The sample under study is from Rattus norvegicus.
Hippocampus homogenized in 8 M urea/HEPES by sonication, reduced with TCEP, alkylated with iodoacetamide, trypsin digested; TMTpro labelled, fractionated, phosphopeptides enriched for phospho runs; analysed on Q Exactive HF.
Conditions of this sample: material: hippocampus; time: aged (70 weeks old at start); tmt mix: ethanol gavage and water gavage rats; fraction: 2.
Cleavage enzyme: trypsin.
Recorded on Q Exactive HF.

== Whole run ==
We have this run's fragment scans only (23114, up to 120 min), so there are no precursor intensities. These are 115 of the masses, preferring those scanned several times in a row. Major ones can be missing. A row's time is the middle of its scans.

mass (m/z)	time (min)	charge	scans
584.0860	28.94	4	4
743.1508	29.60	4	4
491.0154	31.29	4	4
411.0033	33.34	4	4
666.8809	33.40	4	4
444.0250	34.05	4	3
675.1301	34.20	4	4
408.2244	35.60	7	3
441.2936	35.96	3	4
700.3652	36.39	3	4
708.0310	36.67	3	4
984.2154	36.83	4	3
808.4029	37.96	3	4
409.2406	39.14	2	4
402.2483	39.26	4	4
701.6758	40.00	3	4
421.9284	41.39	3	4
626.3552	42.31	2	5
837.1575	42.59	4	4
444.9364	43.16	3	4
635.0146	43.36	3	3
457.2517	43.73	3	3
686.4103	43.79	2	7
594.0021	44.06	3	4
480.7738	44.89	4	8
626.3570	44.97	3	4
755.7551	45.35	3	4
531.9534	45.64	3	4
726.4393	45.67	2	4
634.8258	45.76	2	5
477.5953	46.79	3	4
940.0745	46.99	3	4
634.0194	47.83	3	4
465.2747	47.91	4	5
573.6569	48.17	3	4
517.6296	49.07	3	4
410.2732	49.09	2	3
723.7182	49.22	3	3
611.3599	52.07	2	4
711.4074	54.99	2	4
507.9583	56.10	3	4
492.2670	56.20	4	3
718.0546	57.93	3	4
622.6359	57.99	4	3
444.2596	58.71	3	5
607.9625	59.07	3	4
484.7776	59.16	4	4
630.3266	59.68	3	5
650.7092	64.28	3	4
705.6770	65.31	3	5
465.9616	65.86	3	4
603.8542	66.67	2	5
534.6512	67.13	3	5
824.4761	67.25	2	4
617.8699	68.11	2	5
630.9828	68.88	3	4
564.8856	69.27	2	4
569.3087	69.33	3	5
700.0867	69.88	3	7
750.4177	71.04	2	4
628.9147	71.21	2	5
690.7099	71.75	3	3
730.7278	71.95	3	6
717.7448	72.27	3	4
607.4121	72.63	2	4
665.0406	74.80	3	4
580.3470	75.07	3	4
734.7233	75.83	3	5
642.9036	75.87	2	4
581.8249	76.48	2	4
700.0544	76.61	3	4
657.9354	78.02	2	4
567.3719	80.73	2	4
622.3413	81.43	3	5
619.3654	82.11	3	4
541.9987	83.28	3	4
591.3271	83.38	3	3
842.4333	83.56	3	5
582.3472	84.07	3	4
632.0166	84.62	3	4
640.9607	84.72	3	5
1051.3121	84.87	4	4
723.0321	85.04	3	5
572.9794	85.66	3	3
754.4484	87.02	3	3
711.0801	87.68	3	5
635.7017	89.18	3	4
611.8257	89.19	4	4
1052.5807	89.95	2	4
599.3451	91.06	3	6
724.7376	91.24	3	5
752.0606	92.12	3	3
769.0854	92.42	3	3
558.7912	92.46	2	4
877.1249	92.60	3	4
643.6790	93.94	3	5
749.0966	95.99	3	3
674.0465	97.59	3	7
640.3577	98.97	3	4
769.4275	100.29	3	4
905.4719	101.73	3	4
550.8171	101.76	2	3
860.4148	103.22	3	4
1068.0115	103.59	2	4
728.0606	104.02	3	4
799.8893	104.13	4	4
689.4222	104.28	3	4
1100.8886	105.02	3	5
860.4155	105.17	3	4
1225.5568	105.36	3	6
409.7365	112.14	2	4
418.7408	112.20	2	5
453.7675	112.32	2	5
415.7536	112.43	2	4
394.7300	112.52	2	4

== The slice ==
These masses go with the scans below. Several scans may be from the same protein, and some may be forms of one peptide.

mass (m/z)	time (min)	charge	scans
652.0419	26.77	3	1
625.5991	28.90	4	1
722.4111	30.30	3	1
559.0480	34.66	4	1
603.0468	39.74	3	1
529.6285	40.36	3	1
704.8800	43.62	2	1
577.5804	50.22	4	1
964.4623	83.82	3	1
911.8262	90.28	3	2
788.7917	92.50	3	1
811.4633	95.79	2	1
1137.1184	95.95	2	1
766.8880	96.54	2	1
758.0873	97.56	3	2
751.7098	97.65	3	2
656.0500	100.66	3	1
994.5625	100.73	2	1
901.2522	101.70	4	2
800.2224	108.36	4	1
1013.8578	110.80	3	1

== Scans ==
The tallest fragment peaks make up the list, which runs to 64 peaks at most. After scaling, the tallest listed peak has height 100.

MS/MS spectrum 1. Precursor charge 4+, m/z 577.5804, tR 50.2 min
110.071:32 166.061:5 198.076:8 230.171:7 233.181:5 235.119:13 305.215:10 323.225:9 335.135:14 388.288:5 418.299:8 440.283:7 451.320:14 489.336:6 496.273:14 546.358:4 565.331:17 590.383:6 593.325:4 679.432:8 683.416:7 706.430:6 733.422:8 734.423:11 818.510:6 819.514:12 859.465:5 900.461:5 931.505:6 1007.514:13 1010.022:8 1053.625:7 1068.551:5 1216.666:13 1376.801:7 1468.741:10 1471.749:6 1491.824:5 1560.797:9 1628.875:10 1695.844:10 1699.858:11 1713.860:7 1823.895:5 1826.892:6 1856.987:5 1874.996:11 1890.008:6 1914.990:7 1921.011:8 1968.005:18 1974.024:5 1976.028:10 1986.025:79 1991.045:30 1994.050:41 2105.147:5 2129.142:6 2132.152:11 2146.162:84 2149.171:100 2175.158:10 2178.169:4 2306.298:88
Matched peaks: 451.320 is y1 | 305.215 is whole tag | 1628.875 is b9 | 418.299 is b1 | 679.432 is y3 | 1376.801 is y6 | 931.505 is b6 | 489.336 is b2 | 590.383 is b3 | 1890.008 is y11 | 1856.987 is b11 | 859.465 is y9 2+ | 1491.824 is y7
ID: (+304.21)-LATPEDK(+304.21)QDIDK(+304.21) + a sodium ion in place of a proton (+21.982 Da) (site open)
Confidence: tentative
From: Septin-5 (Septin5, Q9JJM9), if the peptide is right

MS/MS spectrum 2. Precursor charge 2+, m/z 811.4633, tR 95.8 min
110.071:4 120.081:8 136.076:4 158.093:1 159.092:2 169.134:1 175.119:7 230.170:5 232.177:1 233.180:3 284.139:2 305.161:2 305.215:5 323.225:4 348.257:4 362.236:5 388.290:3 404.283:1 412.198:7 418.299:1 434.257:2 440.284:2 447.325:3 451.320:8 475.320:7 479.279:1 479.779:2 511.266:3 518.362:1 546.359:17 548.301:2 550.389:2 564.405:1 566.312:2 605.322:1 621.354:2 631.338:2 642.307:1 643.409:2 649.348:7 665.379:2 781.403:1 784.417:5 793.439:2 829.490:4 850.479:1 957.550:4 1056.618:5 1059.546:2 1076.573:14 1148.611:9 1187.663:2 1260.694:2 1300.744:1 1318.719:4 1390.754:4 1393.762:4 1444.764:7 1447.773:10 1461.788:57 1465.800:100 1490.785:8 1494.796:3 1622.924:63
Matched peaks: 546.359 is b3 | 1076.573 is y8 | 120.081 is imm(F) | 175.119 is y1 | 475.320 is b2 | 412.198 is internal PWQ | 362.236 is b1 | 1056.618 is b7 | 305.215 is whole tag | 829.490 is b5 | 957.550 is b6 | 447.325 is a2 | 511.266 is internal PWQV | 1260.694 is y10 | 566.312 is y4 | 548.301 is y4-H2O | 1059.546 is y8-NH3 | 159.092 is imm(W) | 305.161 is y2-NH3 | 793.439 is y6 | 1187.663 is b8 | 643.409 is b4 | 665.379 is y5 | 642.307 is internal PWQVM | 518.362 is a3 | 158.093 is y1-NH3 | 1300.744 is b9
ID: (+304.21)-GIAPWQVMLFR
Confidence: confident
From: Prothrombin (F2, P18292)

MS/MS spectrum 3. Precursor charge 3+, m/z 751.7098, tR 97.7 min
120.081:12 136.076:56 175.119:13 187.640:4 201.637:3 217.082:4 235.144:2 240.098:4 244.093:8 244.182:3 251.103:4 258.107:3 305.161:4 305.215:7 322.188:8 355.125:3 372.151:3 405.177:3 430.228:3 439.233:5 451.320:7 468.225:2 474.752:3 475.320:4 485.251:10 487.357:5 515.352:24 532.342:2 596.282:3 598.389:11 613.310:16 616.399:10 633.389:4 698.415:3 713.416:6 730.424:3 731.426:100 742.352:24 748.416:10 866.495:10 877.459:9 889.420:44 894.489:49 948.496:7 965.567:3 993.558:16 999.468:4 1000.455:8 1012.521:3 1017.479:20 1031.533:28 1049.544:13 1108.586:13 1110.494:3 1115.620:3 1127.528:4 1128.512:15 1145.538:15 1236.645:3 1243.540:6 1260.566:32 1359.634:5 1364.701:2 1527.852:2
Matched peaks: 731.426 is b4 | 136.076 is imm(Y) | 894.489 is b5 | 889.420 is y6 | 1260.566 is y9 | 515.352 is b2 | 742.352 is y5 | 1017.479 is y7 | 613.310 is y4 | 993.558 is b6 | 1145.538 is y8 | 1128.512 is y8-NH3 | 175.119 is y1 | 1108.586 is b7 | 120.081 is imm(F) | 598.389 is b3-H2O | 616.399 is b3 | 485.251 is y3 | 866.495 is a5 | 322.188 is y2 | 1000.455 is y7-NH3 | 244.093 is internal DQ | 305.215 is whole tag | 1243.540 is y9-NH3 | 713.416 is b4-H2O | 1359.634 is y10 | 487.357 is a2 | 1127.528 is y8-H2O | 999.468 is y7-H2O | 217.082 is internal TD | 240.098 is internal EQ-H2O | 305.161 is y2-NH3 | 596.282 is y4-NH3 | 405.177 is internal QFE | 1236.645 is b8 | 965.567 is a6 | 258.107 is internal EQ | 372.151 is internal DQQ | 1364.701 is b9 | 468.225 is y3-NH3
ID: (+304.21)-PITDYVDQQFEQYFR
Confidence: confident
From: Septin-5 (Septin5, Q9JJM9)

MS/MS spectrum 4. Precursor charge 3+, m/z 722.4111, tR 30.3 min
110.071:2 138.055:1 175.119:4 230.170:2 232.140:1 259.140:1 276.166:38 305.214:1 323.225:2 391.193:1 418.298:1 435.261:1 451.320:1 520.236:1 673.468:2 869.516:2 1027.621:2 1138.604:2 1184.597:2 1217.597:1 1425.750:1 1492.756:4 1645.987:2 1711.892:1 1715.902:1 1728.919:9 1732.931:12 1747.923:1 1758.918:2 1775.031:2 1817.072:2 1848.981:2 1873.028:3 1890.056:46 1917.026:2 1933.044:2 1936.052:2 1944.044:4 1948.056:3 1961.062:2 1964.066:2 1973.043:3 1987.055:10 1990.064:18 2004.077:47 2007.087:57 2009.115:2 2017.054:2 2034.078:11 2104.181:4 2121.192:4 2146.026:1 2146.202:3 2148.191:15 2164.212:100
Matched peaks: 1890.056 is b12 | 276.166 is y2 | 1492.756 is y11 | 175.119 is y1 | 1873.028 is b12-NH3 | 1027.621 is b7 | 673.468 is b3 | 1645.987 is b10 | 1775.031 is b11 | 1138.604 is y7 | 259.140 is y2-NH3 | 520.236 is y4 | 418.298 is b1 | 391.193 is y3 | 305.214 is whole tag | 1747.923 is y13
ID: (+304.21)-IVRPGAEGK(+304.21)EEDTR
Confidence: confident
From: Protein OS-9 (Os9, Q5RKH6)

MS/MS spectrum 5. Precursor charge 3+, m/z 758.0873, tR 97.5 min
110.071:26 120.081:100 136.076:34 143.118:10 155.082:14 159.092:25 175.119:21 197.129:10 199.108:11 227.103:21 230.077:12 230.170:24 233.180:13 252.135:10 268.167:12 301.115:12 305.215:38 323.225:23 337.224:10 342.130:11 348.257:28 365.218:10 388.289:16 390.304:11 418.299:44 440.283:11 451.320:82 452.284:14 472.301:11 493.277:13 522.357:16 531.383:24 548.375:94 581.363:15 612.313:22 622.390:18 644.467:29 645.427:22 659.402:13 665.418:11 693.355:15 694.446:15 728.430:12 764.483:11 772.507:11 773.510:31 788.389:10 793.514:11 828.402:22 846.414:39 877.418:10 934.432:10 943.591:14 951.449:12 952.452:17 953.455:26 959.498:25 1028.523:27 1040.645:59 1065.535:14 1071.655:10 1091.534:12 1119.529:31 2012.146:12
Matched peaks: 120.081 is imm(F) | 548.375 is y2 | 451.320 is y1 | 1040.645 is y7 | 846.414 is b4 | 305.215 is whole tag | 1119.529 is b6 | 959.498 is b5 | 828.402 is b4-H2O | 612.313 is b2 | 452.284 is b1 | 943.591 is y6 | 659.402 is y3-NH3 | 493.277 is internal PPGLQ | 1091.534 is a6 | 268.167 is internal PGL | 472.301 is y6 2+ | 252.135 is internal PPG | 365.218 is internal LPPG
ID: (+304.21)-FC(+57.02)FSLC(+57.02)LPPGLQPK(+304.21)
Confidence: confident
From: Protein phosphatase 1, regulatory subunit 3G (Ppp1r3g, A0ABK0LMU7)

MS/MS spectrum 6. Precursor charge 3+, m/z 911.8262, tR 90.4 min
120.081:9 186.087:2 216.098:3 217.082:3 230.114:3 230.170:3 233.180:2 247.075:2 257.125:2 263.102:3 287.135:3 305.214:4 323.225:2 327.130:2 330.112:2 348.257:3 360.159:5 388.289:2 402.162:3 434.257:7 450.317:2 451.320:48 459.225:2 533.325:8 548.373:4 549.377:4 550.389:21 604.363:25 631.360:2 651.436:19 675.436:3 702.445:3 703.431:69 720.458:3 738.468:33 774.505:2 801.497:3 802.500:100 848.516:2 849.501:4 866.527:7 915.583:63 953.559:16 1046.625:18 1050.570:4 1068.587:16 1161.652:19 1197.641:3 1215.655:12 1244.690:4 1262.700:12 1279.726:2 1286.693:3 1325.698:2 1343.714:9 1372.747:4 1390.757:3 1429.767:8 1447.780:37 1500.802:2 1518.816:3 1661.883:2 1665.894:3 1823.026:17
Matched peaks: 802.500 is b5 | 703.431 is b4 | 915.583 is b6 | 451.320 is y1 | 1447.780 is b11 | 738.468 is y4 | 604.363 is b3 | 550.389 is y2 | 651.436 is y3 | 1161.652 is b8 | 1046.625 is b7 | 1068.587 is y7 | 953.559 is y6 | 1215.655 is y8 | 1262.700 is b9 | 1343.714 is y10 | 120.081 is imm(F) | 1429.767 is b11-H2O | 533.325 is b2 | 866.527 is y5 | 434.257 is b1 | 360.159 is internal LMD | 849.501 is y5-NH3 | 1372.747 is b10-H2O | 1244.690 is b9-H2O | 1050.570 is y7-H2O | 305.214 is whole tag | 263.102 is internal FD | 216.098 is internal SQ | 1518.816 is b12 | 1390.757 is b10 | 675.436 is a4 | 230.114 is internal TQ | 287.135 is internal TQG | 402.162 is internal DTQG | 1286.693 is y9 | 1665.894 is b13 | 720.458 is y4-H2O | 217.082 is internal DT | 1197.641 is y8-H2O | 186.087 is internal QG | 459.225 is internal VLMD | 774.505 is a5 | 257.125 is internal QGA | 1500.802 is b12-H2O | 848.516 is y5-H2O | 247.075 is internal MD | 1325.698 is y10-H2O
ID: (+304.21)-EVAVVLMDTQGAFDSQSTVK(+304.21)
Confidence: confident
From: Atlastin-3 (Atl3, Q0ZHH6)

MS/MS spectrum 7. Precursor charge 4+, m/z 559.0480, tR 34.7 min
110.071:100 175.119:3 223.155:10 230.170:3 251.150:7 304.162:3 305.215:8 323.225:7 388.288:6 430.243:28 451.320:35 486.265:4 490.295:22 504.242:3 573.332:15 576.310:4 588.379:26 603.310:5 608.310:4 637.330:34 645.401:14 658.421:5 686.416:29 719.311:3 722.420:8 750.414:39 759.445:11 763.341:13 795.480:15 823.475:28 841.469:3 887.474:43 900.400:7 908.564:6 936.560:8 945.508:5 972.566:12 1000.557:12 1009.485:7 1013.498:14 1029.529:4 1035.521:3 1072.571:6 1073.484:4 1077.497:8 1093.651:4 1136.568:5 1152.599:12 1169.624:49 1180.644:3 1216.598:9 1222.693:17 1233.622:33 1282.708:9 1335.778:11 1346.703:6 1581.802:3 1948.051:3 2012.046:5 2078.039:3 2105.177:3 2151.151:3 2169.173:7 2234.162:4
Matched peaks: 110.071 is imm(H) | 1169.624 is y8-CH4SO | 887.474 is b5 | 750.414 is b4 | 451.320 is y1 | 637.330 is b3 | 1233.622 is y8 | 686.416 is b4-CH4SO | 823.475 is b5-CH4SO | 588.379 is y2 | 490.295 is b2 | 573.332 is b3-CH4SO | 645.401 is y3 | 1000.557 is b6 | 972.566 is a6 | 759.445 is y4 | 223.155 is internal LH-CO | 1282.708 is y9-CH4SO | 1216.598 is y8-NH3 | 936.560 is b6-CH4SO | 305.215 is whole tag | 722.420 is a4 | 251.150 is internal LH | 1346.703 is y9 | 1072.571 is y7-CH4SO | 1136.568 is y7 | 608.310 is y8-H2O 2+ | 1035.521 is y6 | 1180.644 is b8-H2O | 1581.802 is b12-CH4SO
ID: (+304.21)-GQM(+15.99)LHIPTM(+15.99)ENGHK(+304.21)
Confidence: confident
From: Branched-chain-amino-acid aminotransferase, cytosolic (Bcat1, P54690)

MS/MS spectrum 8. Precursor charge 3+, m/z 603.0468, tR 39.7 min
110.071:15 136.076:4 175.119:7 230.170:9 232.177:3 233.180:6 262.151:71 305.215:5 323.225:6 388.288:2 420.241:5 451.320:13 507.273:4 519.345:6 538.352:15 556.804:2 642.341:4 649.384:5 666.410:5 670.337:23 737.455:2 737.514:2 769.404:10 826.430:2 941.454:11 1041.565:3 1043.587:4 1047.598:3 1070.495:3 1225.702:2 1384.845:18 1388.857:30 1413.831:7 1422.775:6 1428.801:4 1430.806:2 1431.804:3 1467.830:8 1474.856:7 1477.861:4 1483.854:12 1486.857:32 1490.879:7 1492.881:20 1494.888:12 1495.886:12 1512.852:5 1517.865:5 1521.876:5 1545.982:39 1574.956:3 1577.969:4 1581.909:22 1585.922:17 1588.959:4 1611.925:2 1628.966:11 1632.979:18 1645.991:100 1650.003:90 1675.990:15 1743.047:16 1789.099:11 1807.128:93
Matched peaks: none made
ID: not identified

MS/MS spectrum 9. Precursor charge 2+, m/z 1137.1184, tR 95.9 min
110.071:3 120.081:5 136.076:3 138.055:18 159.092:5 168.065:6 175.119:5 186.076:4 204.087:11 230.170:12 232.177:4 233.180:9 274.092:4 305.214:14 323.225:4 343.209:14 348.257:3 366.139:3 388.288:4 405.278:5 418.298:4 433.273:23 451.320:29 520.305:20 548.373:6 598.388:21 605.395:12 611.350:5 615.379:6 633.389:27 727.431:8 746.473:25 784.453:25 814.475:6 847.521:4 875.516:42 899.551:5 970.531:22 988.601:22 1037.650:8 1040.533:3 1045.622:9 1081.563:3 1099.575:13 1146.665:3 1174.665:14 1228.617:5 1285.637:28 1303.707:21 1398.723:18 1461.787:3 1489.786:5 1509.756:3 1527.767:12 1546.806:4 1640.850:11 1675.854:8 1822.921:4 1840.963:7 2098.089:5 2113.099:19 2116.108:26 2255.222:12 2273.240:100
Matched peaks: 2273.240 is precursor | 875.516 is b5 | 451.320 is y1 | 1285.637 is y8 | 633.389 is b3 | 784.453 is y4 | 746.473 is b4 | 433.273 is b1 | 970.531 is y5 | 988.601 is b6 | 598.388 is y2 | 1303.707 is b9 | 520.305 is b2 | 1398.723 is y9 | 305.214 is whole tag | 1174.665 is b8 | 1099.575 is y6 | 605.395 is a3 | 1527.767 is y10 | 1640.850 is y11 | 1045.622 is b7 | 727.431 is y3 | 1675.854 is b12 | 1840.963 is y13 | 615.379 is b3-H2O | 1489.786 is b10 | 159.092 is imm(W) | 405.278 is a1 | 1228.617 is y7 | 120.081 is imm(F) | 1546.806 is b11 | 1822.921 is b13 | 847.521 is a5 | 1461.787 is a10 | 1146.665 is a8 | 1081.563 is y6-H2O | 1509.756 is y10-H2O
ID: (+304.21)-QSILELGEEWGEFK(+304.21)
Confidence: confident
From: Branched-chain-amino-acid aminotransferase, cytosolic (Bcat1, P54690)

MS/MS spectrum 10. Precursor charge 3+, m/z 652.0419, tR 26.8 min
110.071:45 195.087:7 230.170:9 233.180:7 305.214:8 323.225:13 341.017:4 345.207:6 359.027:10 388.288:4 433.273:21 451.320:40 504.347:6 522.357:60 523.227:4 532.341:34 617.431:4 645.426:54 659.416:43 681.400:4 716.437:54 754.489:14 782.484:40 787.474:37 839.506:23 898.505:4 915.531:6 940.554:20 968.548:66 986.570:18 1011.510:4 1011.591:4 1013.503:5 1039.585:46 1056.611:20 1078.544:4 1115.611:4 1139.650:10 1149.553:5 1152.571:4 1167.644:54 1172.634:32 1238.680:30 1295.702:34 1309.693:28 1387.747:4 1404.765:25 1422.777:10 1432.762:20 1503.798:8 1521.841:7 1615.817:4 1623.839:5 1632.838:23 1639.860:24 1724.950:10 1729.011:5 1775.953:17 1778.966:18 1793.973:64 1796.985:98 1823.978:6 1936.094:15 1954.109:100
Matched peaks: 1954.109 is precursor | 968.548 is b6 | 522.357 is y2 | 1167.644 is b8 | 645.426 is b3 | 716.437 is y4 | 1039.585 is b7 | 110.071 is imm(H) | 659.416 is y3 | 782.484 is b4 | 451.320 is y1 | 787.474 is y5 | 1295.702 is b10 | 532.341 is b2 | 1172.634 is y9 | 1238.680 is b9 | 1309.693 is y10 | 1404.765 is y11-H2O | 839.506 is b5 | 433.273 is b1 | 1432.762 is b11 | 940.554 is a6 | 986.570 is y7 | 754.489 is a4 | 1139.650 is a8 | 1422.777 is y11 | 305.214 is whole tag | 1503.798 is b12 | 1521.841 is y12 | 195.087 is internal HG | 915.531 is y6 | 504.347 is a2 | 617.431 is a3 | 1011.591 is a7 | 1115.611 is y8 | 898.505 is y6-NH3
ID: (+304.21)-QVLHGEAQAGHAK(+304.21)
Confidence: confident
From: Adenylyltransferase and sulfurtransferase MOCS3 (Mocs3, A0ABK0L1R3)

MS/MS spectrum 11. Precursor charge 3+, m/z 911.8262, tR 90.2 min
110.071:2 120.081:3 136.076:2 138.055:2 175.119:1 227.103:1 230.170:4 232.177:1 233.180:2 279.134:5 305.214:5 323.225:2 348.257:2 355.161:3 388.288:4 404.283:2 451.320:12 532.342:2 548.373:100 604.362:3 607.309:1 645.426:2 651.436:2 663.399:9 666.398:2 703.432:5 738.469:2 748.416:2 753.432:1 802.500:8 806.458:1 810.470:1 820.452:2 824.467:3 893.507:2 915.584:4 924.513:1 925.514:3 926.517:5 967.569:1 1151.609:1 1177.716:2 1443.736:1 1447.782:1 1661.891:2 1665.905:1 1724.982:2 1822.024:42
Same precursor as scan 6 and at about the same time. Recurring here: that scan's b3, b4, b5, b6, b11, y1, y3 and y4.
Matched peaks: 451.320 is y1 | 802.500 is b5 | 703.432 is b4 | 305.214 is whole tag | 915.584 is b6 | 120.081 is imm(F) | 604.362 is b3 | 738.469 is y4 | 651.436 is y3 | 1447.782 is b11
ID: (+304.21)-EVAVVLMDTQGAFDSQSTVK(+304.21)
Confidence: fairly confident
From: Atlastin-3 (Atl3, Q0ZHH6)

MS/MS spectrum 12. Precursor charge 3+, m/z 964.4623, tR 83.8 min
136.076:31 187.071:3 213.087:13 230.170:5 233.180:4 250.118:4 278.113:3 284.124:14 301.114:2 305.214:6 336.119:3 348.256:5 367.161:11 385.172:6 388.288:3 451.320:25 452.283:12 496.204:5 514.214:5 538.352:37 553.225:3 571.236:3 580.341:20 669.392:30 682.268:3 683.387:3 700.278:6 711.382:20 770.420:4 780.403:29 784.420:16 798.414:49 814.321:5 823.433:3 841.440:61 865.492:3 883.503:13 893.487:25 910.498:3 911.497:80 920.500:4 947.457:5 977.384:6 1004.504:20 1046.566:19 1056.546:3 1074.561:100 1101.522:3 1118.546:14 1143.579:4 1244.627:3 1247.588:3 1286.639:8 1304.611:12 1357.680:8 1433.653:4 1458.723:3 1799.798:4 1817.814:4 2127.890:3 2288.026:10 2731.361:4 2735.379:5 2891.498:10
Matched peaks: 1074.561 is b6 | 911.497 is b5 | 841.440 is y5 | 798.414 is b4 | 538.352 is y2 | 136.076 is imm(Y) | 669.392 is y3 | 780.403 is b4-H2O | 451.320 is y1 | 893.487 is b5-H2O | 711.382 is b3 | 580.341 is b2 | 1004.504 is y6 | 1046.566 is a6 | 784.420 is y4 | 284.124 is internal PDA | 1118.546 is y7 | 213.087 is internal PD | 883.503 is a5 | 452.283 is b1 | 1304.611 is y9 | 1286.639 is b8 | 1357.680 is b9 | 385.172 is internal PDAT | 305.214 is whole tag | 514.214 is internal PDATE | 1799.798 is y14-H2O | 250.118 is internal NY-CO | 1817.814 is y14 | 1433.653 is y10 | 770.420 is a4 | 1056.546 is b6-H2O | 823.433 is y5-H2O | 683.387 is a3 | 187.071 is internal DA | 336.119 is internal YGD | 1101.522 is y7-NH3 | 1247.588 is y8 | 278.113 is internal NY | 1458.723 is b10 | 571.236 is internal PDATEG | 301.114 is internal GEN
ID: (+304.21)-FQMSLYPDATEGENYGDMSK(+304.21)
Confidence: confident
From: Vacuolar protein sorting 13 homolog C (Vps13c, A0A8I5ZMR7)

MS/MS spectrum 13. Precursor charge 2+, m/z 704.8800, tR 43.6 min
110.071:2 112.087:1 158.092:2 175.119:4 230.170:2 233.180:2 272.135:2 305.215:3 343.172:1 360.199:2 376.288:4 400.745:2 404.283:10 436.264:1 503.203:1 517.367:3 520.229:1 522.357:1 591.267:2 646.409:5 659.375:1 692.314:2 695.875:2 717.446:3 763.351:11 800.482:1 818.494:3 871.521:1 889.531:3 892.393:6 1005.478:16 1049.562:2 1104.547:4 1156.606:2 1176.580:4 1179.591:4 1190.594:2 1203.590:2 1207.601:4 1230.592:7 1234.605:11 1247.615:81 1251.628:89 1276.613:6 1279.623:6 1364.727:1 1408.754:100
Matched peaks: 1408.754 is precursor | 1005.478 is y10 | 763.351 is y8 | 404.283 is b1 | 892.393 is y9 | 646.409 is b3 | 376.288 is a1 | 175.119 is y1 | 305.215 is whole tag | 818.494 is b5 | 717.446 is b4 | 889.531 is b6 | 517.367 is b2 | 692.314 is y7 | 158.092 is y1-NH3 | 591.267 is y6 | 695.875 is precursor-H2O 2+ | 272.135 is y3-NH3 | 360.199 is y4 | 1049.562 is b7 | 871.521 is b6-H2O | 800.482 is b5-H2O | 343.172 is y4-NH3 | 520.229 is y5 | 503.203 is y5-NH3 | 112.087 is imm(R-NH3)
ID: (+304.21)-VLEATAC(+57.02)AGGR
Confidence: confident
From: Polyamine oxidase (Paox, A0A8I6AEP5)

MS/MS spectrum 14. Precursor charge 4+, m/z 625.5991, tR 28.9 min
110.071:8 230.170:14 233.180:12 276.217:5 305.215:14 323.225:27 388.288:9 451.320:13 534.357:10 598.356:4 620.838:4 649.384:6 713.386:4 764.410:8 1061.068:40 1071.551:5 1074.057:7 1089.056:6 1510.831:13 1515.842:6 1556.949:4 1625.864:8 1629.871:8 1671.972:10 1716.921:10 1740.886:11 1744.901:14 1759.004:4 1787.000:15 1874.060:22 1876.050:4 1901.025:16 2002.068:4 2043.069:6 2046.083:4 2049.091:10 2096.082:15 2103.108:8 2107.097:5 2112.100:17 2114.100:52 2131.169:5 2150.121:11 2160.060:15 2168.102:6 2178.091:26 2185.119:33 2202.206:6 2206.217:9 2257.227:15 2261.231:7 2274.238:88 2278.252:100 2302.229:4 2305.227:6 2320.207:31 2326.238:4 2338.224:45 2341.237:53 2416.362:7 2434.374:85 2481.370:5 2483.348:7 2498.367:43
Matched peaks: 1787.000 is b7 | 305.215 is whole tag | 451.320 is y1 | 534.357 is y2-CH4SO | 2049.091 is b9 | 1671.972 is b6 | 764.410 is y4-CH4SO | 649.384 is y3-CH4SO | 1556.949 is b5 | 598.356 is y2 | 713.386 is y3 | 1759.004 is a7
ID: (+304.21)-K(+304.21)K(+304.21)EEEDDDM(+15.99)K(+304.21)
Confidence: fairly confident
From: Charged multivesicular body protein 4B (Chmp4b, A0A8I5ZP83)

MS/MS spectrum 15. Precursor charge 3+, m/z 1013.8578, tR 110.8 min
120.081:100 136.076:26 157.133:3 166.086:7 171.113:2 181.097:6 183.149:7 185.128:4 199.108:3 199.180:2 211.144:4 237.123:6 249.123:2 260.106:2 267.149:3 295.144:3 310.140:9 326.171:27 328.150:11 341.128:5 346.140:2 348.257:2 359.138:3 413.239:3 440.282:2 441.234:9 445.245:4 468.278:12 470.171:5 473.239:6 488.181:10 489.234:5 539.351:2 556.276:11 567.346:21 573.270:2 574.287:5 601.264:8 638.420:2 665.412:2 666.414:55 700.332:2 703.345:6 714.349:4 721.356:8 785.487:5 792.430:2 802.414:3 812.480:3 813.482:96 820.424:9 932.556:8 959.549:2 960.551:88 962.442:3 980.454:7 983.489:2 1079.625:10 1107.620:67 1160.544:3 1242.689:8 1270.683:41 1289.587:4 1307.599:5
Matched peaks: 120.081 is imm(F) | 813.482 is b4 | 960.551 is b5 | 1107.620 is b6 | 666.414 is b3 | 1270.683 is b7 | 326.171 is internal PLD | 136.076 is imm(Y) | 567.346 is b2 | 468.278 is b1 | 328.150 is internal PTE | 488.181 is internal C(+57.02)PTE | 1079.625 is a6 | 441.234 is internal PTEI | 310.140 is internal PTE-H2O | 1242.689 is a7 | 932.556 is a5 | 721.356 is internal PLDFTF | 166.086 is y1 | 183.149 is internal PL-CO | 473.239 is internal PLDF | 181.097 is internal PT-H2O | 237.123 is y2 | 785.487 is a4 | 489.234 is internal YPLD | 574.287 is internal PLDFT | 341.128 is internal C(+57.02)PT-H2O | 185.128 is internal IA | 211.144 is internal PL | 359.138 is internal C(+57.02)PT | 157.133 is internal IA-CO | 267.149 is internal FF-CO | 199.108 is internal PT | 295.144 is internal FF | 638.420 is a3 | 539.351 is a2 | 440.282 is a1 | 260.106 is internal VC(+57.02) | 249.123 is internal FT | 171.113 is internal PT-CO
ID: (+304.21)-YVVFFFYPLDFTFVC(+57.02)PTEIIAF
Confidence: fairly confident
From: Peroxiredoxin-1 (Prdx1, Q63716)

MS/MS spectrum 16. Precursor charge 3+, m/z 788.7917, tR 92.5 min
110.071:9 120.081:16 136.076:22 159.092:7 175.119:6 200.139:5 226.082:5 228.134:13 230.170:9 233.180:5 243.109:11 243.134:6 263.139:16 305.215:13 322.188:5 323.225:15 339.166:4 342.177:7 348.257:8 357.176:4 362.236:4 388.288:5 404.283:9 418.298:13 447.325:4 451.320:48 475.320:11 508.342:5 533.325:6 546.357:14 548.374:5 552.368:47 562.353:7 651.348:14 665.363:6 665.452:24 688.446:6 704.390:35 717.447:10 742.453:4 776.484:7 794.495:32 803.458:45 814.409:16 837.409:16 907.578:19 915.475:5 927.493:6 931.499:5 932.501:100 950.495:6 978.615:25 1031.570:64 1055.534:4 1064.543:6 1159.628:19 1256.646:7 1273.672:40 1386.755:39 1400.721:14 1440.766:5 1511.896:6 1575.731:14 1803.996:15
Matched peaks: 932.501 is b6 | 1031.570 is b7 | 451.320 is y1 | 552.368 is y2 | 803.458 is b5 | 1273.672 is b9 | 1386.755 is b10 | 704.390 is b4 | 794.495 is y4 | 978.615 is y6 | 665.452 is y3 | 1159.628 is b8 | 907.578 is y5 | 546.357 is y7 2+ | 305.215 is whole tag | 228.134 is internal VQ | 418.298 is b1 | 243.109 is internal QN | 342.177 is internal VQN | 1256.646 is b9-NH3 | 562.353 is a3 | 776.484 is y4-H2O | 533.325 is b2 | 243.134 is internal IE | 200.139 is internal VQ-CO | 1440.766 is b11-NH3 | 915.475 is b6-NH3 | 339.166 is internal EVQ-H2O | 357.176 is internal EVQ
ID: (+304.21)-LDGNVEVQNIAIELTK(+304.21)
Confidence: confident
From: Vacuolar protein sorting 13 homolog C (Vps13c, A0A8I5ZMR7)

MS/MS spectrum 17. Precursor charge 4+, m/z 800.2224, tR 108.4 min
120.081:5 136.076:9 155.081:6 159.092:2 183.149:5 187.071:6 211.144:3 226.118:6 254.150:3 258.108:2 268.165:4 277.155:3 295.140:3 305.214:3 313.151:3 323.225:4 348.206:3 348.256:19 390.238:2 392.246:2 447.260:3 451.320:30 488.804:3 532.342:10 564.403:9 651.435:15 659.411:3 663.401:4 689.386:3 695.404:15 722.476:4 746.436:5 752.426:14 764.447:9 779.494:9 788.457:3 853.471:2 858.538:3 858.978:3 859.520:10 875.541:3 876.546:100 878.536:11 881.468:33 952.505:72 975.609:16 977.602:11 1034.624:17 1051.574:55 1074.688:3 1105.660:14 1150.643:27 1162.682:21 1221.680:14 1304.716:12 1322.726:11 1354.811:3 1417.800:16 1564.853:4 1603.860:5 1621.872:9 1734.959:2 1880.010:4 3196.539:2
Matched peaks: 876.546 is y6 | 952.505 is b6 | 1051.574 is b7 | 881.468 is b5 | 451.320 is y1 | 1150.643 is b8 | 975.609 is y7 | 1417.800 is b11-H2O | 651.435 is y3 | 695.404 is b3 | 752.426 is b4 | 1221.680 is b9 | 1304.716 is b10-H2O | 1322.726 is b10 | 859.520 is y6-NH3 | 532.342 is b2 | 779.494 is y5 | 1621.872 is b13 | 564.403 is y2 | 136.076 is imm(Y) | 155.081 is internal PG | 187.071 is internal GE | 226.118 is internal PGA | 1603.860 is b13-H2O | 722.476 is y4 | 1564.853 is b12 | 1880.010 is b15-H2O | 254.150 is internal VPG | 313.151 is internal PGAS | 1074.688 is y8 | 858.538 is y6-H2O | 277.155 is internal LY | 305.214 is whole tag | 447.260 is internal GLYL | 1734.959 is b14 | 853.471 is a5 | 258.108 is internal GEA | 390.238 is internal LYL
ID: (+304.21)-NLYGEAVVATLEGLYLLVVPGASIK(+304.21)
Confidence: confident
From: Vacuolar protein sorting 13 homolog C (Vps13c, A0A8I5ZMR7)

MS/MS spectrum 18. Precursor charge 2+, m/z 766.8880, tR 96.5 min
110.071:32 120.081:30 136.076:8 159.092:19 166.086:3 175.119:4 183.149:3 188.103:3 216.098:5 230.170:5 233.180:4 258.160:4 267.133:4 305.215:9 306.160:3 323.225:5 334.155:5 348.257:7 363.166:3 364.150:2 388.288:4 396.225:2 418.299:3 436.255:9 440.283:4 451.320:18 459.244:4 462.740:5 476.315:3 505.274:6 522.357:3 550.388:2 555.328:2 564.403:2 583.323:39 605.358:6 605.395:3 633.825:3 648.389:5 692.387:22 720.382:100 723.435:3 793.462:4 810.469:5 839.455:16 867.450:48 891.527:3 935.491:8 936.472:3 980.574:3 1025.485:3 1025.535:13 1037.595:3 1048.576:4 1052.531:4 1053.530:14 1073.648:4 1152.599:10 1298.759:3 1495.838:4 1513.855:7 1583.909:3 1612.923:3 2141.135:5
Matched peaks: 720.382 is b3 | 867.450 is b4 | 583.323 is b2 | 110.071 is imm(H) | 120.081 is imm(F) | 692.387 is a3 | 159.092 is imm(W) | 839.455 is a4 | 1053.530 is b5 | 1025.535 is a5 | 1152.599 is b6 | 436.255 is b1 | 305.215 is whole tag | 216.098 is internal NT | 334.155 is internal FW | 267.133 is y2 | 363.166 is y3-H2O | 633.825 is b7 2+ | 166.086 is y1 | 188.103 is internal NT-CO | 306.160 is internal FW-CO | 555.328 is a2 | 364.150 is y3-NH3
ID: (+304.21)-MFHFWVNTF
Confidence: confident
From: Phosphatidylinositol 3,4,5-trisphosphate 3-phosphatase and dual-specificity protein phosphatase PTEN (Pten, O54857)

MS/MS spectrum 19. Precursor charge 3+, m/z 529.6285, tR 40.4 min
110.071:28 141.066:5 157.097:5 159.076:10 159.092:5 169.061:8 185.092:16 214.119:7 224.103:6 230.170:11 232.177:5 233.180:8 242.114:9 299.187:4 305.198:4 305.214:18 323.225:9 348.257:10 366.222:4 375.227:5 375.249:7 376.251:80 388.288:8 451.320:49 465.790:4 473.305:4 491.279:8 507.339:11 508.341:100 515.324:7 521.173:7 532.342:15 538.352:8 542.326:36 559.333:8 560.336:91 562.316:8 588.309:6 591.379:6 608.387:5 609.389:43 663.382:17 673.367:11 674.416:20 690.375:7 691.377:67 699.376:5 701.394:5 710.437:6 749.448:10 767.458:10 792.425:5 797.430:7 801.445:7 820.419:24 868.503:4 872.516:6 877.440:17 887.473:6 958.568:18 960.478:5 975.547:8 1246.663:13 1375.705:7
Matched peaks: 508.341 is y2 | 560.336 is b3 | 376.251 is b1 | 691.377 is b4 | 451.320 is y1 | 609.389 is y3 | 542.326 is b3-H2O | 820.419 is b5 | 305.214 is whole tag | 663.382 is a4 | 877.440 is b6 | 185.092 is internal PS | 532.342 is a3 | 673.367 is b4-H2O | 767.458 is y5 | 749.448 is y5-H2O | 348.257 is a1 | 159.076 is internal GT | 591.379 is y3-H2O | 710.437 is y4 | 792.425 is a5 | 960.478 is b7-H2O | 157.097 is internal PS-CO | 141.066 is internal GT-H2O | 375.227 is y5-H2O 2+ | 473.305 is b2 | 305.198 is y3 2+
ID: (+304.21)-APSMEGTTGK(+304.21)
Confidence: confident
From: Disks large-associated protein 4 (Dlgap4, P97839)

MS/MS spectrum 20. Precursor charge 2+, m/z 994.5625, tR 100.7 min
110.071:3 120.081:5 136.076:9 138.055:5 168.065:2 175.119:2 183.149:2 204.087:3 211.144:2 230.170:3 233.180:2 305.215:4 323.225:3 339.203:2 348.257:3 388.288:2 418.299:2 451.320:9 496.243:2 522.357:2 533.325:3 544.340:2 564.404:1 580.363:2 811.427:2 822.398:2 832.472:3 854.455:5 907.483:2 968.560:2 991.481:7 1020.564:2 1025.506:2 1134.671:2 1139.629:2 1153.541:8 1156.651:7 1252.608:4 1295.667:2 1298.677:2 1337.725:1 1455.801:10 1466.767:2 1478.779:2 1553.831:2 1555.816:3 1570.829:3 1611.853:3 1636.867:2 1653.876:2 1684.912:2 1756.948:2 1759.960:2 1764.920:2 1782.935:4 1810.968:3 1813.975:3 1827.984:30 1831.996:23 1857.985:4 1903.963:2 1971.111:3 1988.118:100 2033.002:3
Matched peaks: 1988.118 is precursor | 1455.801 is y10 | 451.320 is y1 | 1156.651 is y7 | 305.215 is whole tag | 533.325 is b2 | 1570.829 is y11 | 832.472 is b5 | 1466.767 is b10 | 418.299 is b1 | 1139.629 is y7-NH3 | 522.357 is y2 | 1337.725 is b9
ID: (+304.21)-LDALDQLLEEAK(+304.21) plus a sodium ion in place of a proton (+21.982 Da), site not determined
Confidence: tentative
From: ADP-ribosylation factor-binding protein GGA3 (Gga3, A0A0G2JV04), if the peptide is right

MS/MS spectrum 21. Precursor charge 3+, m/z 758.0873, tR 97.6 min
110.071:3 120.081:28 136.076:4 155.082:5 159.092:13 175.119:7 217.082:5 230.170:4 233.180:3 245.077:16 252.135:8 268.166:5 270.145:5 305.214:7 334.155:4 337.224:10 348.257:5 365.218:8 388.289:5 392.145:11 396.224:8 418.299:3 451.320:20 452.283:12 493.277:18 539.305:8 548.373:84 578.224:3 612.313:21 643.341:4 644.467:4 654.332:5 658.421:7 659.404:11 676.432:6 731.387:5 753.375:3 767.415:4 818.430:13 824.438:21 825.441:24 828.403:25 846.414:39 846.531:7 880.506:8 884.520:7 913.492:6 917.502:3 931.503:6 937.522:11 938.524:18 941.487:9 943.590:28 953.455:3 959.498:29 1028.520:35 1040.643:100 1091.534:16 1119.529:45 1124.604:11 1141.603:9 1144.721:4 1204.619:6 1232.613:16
Same precursor as scan 5 and at about the same time. Recurring here: scan 5's b2, b4, b5, b6, y1, y2, y6 and y7.
Matched peaks: 1040.643 is y7 | 548.373 is y2 | 1119.529 is b6 | 846.414 is b4 | 959.498 is b5 | 943.590 is y6 | 120.081 is imm(F) | 828.403 is b4-H2O | 612.313 is b2 | 451.320 is y1 | 493.277 is internal PPGLQ | 1232.613 is b7 | 1091.534 is a6 | 452.283 is b1 | 659.404 is y3-NH3 | 941.487 is b5-H2O | 252.135 is internal PPG | 365.218 is internal LPPG | 396.224 is internal PGLQ | 305.214 is whole tag | 658.421 is y3-H2O | 846.531 is y5 | 931.503 is a5 | 1204.619 is a7 | 676.432 is y3 | 731.387 is a3 | 155.082 is internal PG | 268.166 is internal PGL
ID: (+304.21)-FC(+57.02)FSLC(+57.02)LPPGLQPK(+304.21)
Confidence: confident
From: Protein phosphatase 1, regulatory subunit 3G (Ppp1r3g, A0ABK0LMU7)

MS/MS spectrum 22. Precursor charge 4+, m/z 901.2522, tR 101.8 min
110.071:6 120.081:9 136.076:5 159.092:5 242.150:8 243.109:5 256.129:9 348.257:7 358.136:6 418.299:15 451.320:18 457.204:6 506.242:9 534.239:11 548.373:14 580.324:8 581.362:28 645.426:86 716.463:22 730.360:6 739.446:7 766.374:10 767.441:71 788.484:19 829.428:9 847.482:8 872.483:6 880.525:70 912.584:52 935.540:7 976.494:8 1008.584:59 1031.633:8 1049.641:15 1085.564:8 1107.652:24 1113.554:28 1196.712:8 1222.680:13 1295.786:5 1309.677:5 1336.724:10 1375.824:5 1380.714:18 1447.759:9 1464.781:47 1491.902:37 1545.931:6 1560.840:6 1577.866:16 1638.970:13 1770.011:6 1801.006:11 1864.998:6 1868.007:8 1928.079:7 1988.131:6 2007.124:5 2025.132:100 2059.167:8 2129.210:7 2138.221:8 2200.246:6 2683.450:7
Matched peaks: 2025.132 is y16 | 645.426 is y3 | 767.441 is b3 | 880.525 is b4 | 1008.584 is b5 | 912.584 is y6 | 1464.781 is b9 | 1491.902 is y11 | 581.362 is b2 | 1107.652 is b6 | 716.463 is y4 | 451.320 is y1 | 1577.866 is b10 | 1049.641 is y7 | 418.299 is b1 | 548.373 is y2 | 1638.970 is y12 | 1222.680 is b7 | 534.239 is internal PGTMF | 1336.724 is b8 | 1447.759 is b9-NH3 | 120.081 is imm(F) | 256.129 is internal PGT | 2138.221 is y17 | 242.150 is internal LQ | 1196.712 is y8 | 580.324 is internal PVVFH | 1928.079 is y15 | 739.446 is a3 | 110.071 is imm(H) | 358.136 is internal DNQ | 1770.011 is y13 | 457.204 is internal QVDN | 1560.840 is b10-NH3 | 159.092 is imm(W) | 2007.124 is y16-H2O | 243.109 is internal NQ | 1295.786 is y9 | 136.076 is imm(Y)
ID: (+304.21)-LYWLQVDNQLPGTMFPVVFHPVAPPK(+304.21)
Confidence: confident
From: Vacuolar protein sorting 13 homolog C (Vps13c, A0A8I5ZMR7)

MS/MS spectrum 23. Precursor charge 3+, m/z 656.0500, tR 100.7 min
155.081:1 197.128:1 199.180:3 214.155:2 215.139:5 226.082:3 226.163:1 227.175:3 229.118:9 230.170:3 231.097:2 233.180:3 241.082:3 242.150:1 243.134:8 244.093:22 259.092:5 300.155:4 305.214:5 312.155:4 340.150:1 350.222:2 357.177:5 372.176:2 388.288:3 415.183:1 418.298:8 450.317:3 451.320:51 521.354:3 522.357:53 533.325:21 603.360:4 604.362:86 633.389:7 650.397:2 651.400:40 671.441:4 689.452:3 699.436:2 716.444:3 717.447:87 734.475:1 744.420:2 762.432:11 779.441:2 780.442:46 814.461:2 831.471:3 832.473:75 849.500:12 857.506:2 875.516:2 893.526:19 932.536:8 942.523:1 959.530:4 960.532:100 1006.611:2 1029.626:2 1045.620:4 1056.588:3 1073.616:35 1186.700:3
Matched peaks: 960.532 is b6 | 717.447 is b4 | 604.362 is b3 | 832.473 is b5 | 522.357 is y2 | 451.320 is y1 | 780.442 is y4 | 651.400 is y3 | 1073.616 is b7 | 244.093 is internal DQ | 533.325 is b2 | 893.526 is y5 | 762.432 is y4-H2O | 229.118 is internal LD | 243.134 is internal LE | 932.536 is a6 | 418.298 is b1 | 633.389 is y3-H2O | 357.177 is internal LDQ | 305.214 is whole tag | 215.139 is internal LE-CO | 259.092 is internal EE | 300.155 is internal DAL | 1045.620 is a7 | 199.180 is internal LL-CO | 689.452 is a4 | 241.082 is internal EE-H2O | 1186.700 is b8 | 227.175 is internal LL | 1056.588 is b7-NH3 | 1006.611 is y6 | 814.461 is b5-H2O | 372.176 is internal LEE | 231.097 is internal EE-CO | 875.516 is y5-H2O | 214.155 is internal QL-CO | 699.436 is b4-H2O | 942.523 is b6-H2O | 415.183 is internal DALD | 226.163 is y1 2+ | 242.150 is internal QL
ID: (+304.21)-LDALDQLLEEAK(+304.21)
Confidence: confident
From: ADP-ribosylation factor-binding protein GGA3 (Gga3, A0A0G2JV04)

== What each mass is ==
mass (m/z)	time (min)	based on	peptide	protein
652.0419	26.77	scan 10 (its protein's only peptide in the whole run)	(+304.21)-QVLHGEAQAGHAK(+304.21)	Mocs3 (rests on one peptide)
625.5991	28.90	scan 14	(+304.21)-K(+304.21)K(+304.21)EEEDDDM(+15.99)K(+304.21)	Chmp4b
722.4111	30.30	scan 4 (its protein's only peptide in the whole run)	(+304.21)-IVRPGAEGK(+304.21)EEDTR	Os9 (rests on one peptide)
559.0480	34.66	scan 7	(+304.21)-GQM(+15.99)LHIPTM(+15.99)ENGHK(+304.21)	Bcat1
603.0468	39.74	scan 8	unknown	-
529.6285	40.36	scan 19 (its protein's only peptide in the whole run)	(+304.21)-APSMEGTTGK(+304.21)	Dlgap4 (rests on one peptide)
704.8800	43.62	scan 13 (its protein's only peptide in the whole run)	(+304.21)-VLEATAC(+57.02)AGGR	Paox (rests on one peptide)
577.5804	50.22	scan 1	(+304.21)-LATPEDK(+304.21)QDIDK(+304.21) with a sodium ion in place of a proton (+21.982 Da); the site is not settled (only a guess)	Septin5, if the peptide is right
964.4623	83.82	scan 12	(+304.21)-FQMSLYPDATEGENYGDMSK(+304.21)	Vps13c
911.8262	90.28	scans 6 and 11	(+304.21)-EVAVVLMDTQGAFDSQSTVK(+304.21)	Atl3
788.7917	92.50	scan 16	(+304.21)-LDGNVEVQNIAIELTK(+304.21)	Vps13c
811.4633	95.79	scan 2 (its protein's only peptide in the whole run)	(+304.21)-GIAPWQVMLFR	F2 (rests on one peptide)
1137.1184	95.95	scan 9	(+304.21)-QSILELGEEWGEFK(+304.21)	Bcat1
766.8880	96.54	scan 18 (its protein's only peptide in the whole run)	(+304.21)-MFHFWVNTF	Pten (rests on one peptide)
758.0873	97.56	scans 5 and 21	(+304.21)-FC(+57.02)FSLC(+57.02)LPPGLQPK(+304.21)	Ppp1r3g
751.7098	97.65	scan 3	(+304.21)-PITDYVDQQFEQYFR	Septin5
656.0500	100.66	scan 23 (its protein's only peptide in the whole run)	(+304.21)-LDALDQLLEEAK(+304.21)	Gga3 (rests on one peptide)
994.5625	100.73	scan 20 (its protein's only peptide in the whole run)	(+304.21)-LDALDQLLEEAK(+304.21) and a sodium ion in place of a proton (+21.982 Da), position not fixed by the fragments (only a guess)	Gga3, if the peptide is right (rests on one peptide)
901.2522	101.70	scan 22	(+304.21)-LYWLQVDNQLPGTMFPVVFHPVAPPK(+304.21)	Vps13c
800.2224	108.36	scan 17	(+304.21)-NLYGEAVVATLEGLYLLVVPGASIK(+304.21)	Vps13c
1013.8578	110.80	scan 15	(+304.21)-YVVFFFYPLDFTFVC(+57.02)PTEIIAF	Prdx1

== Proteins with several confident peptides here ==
- Scans 7 and 9: 2 peptides of Branched-chain-amino-acid aminotransferase, cytosolic (Bcat1, P54690). These scans cover residues 317-330 and 372-385 of its 411 residues.
- Scans 12, 16, 17 and 22: 4 peptides of Vacuolar protein sorting 13 homolog C (Vps13c, A0A8I5ZMR7). These scans cover residues 73-97, 297-312, 1646-1665 and 3176-3201 of its 3718 residues.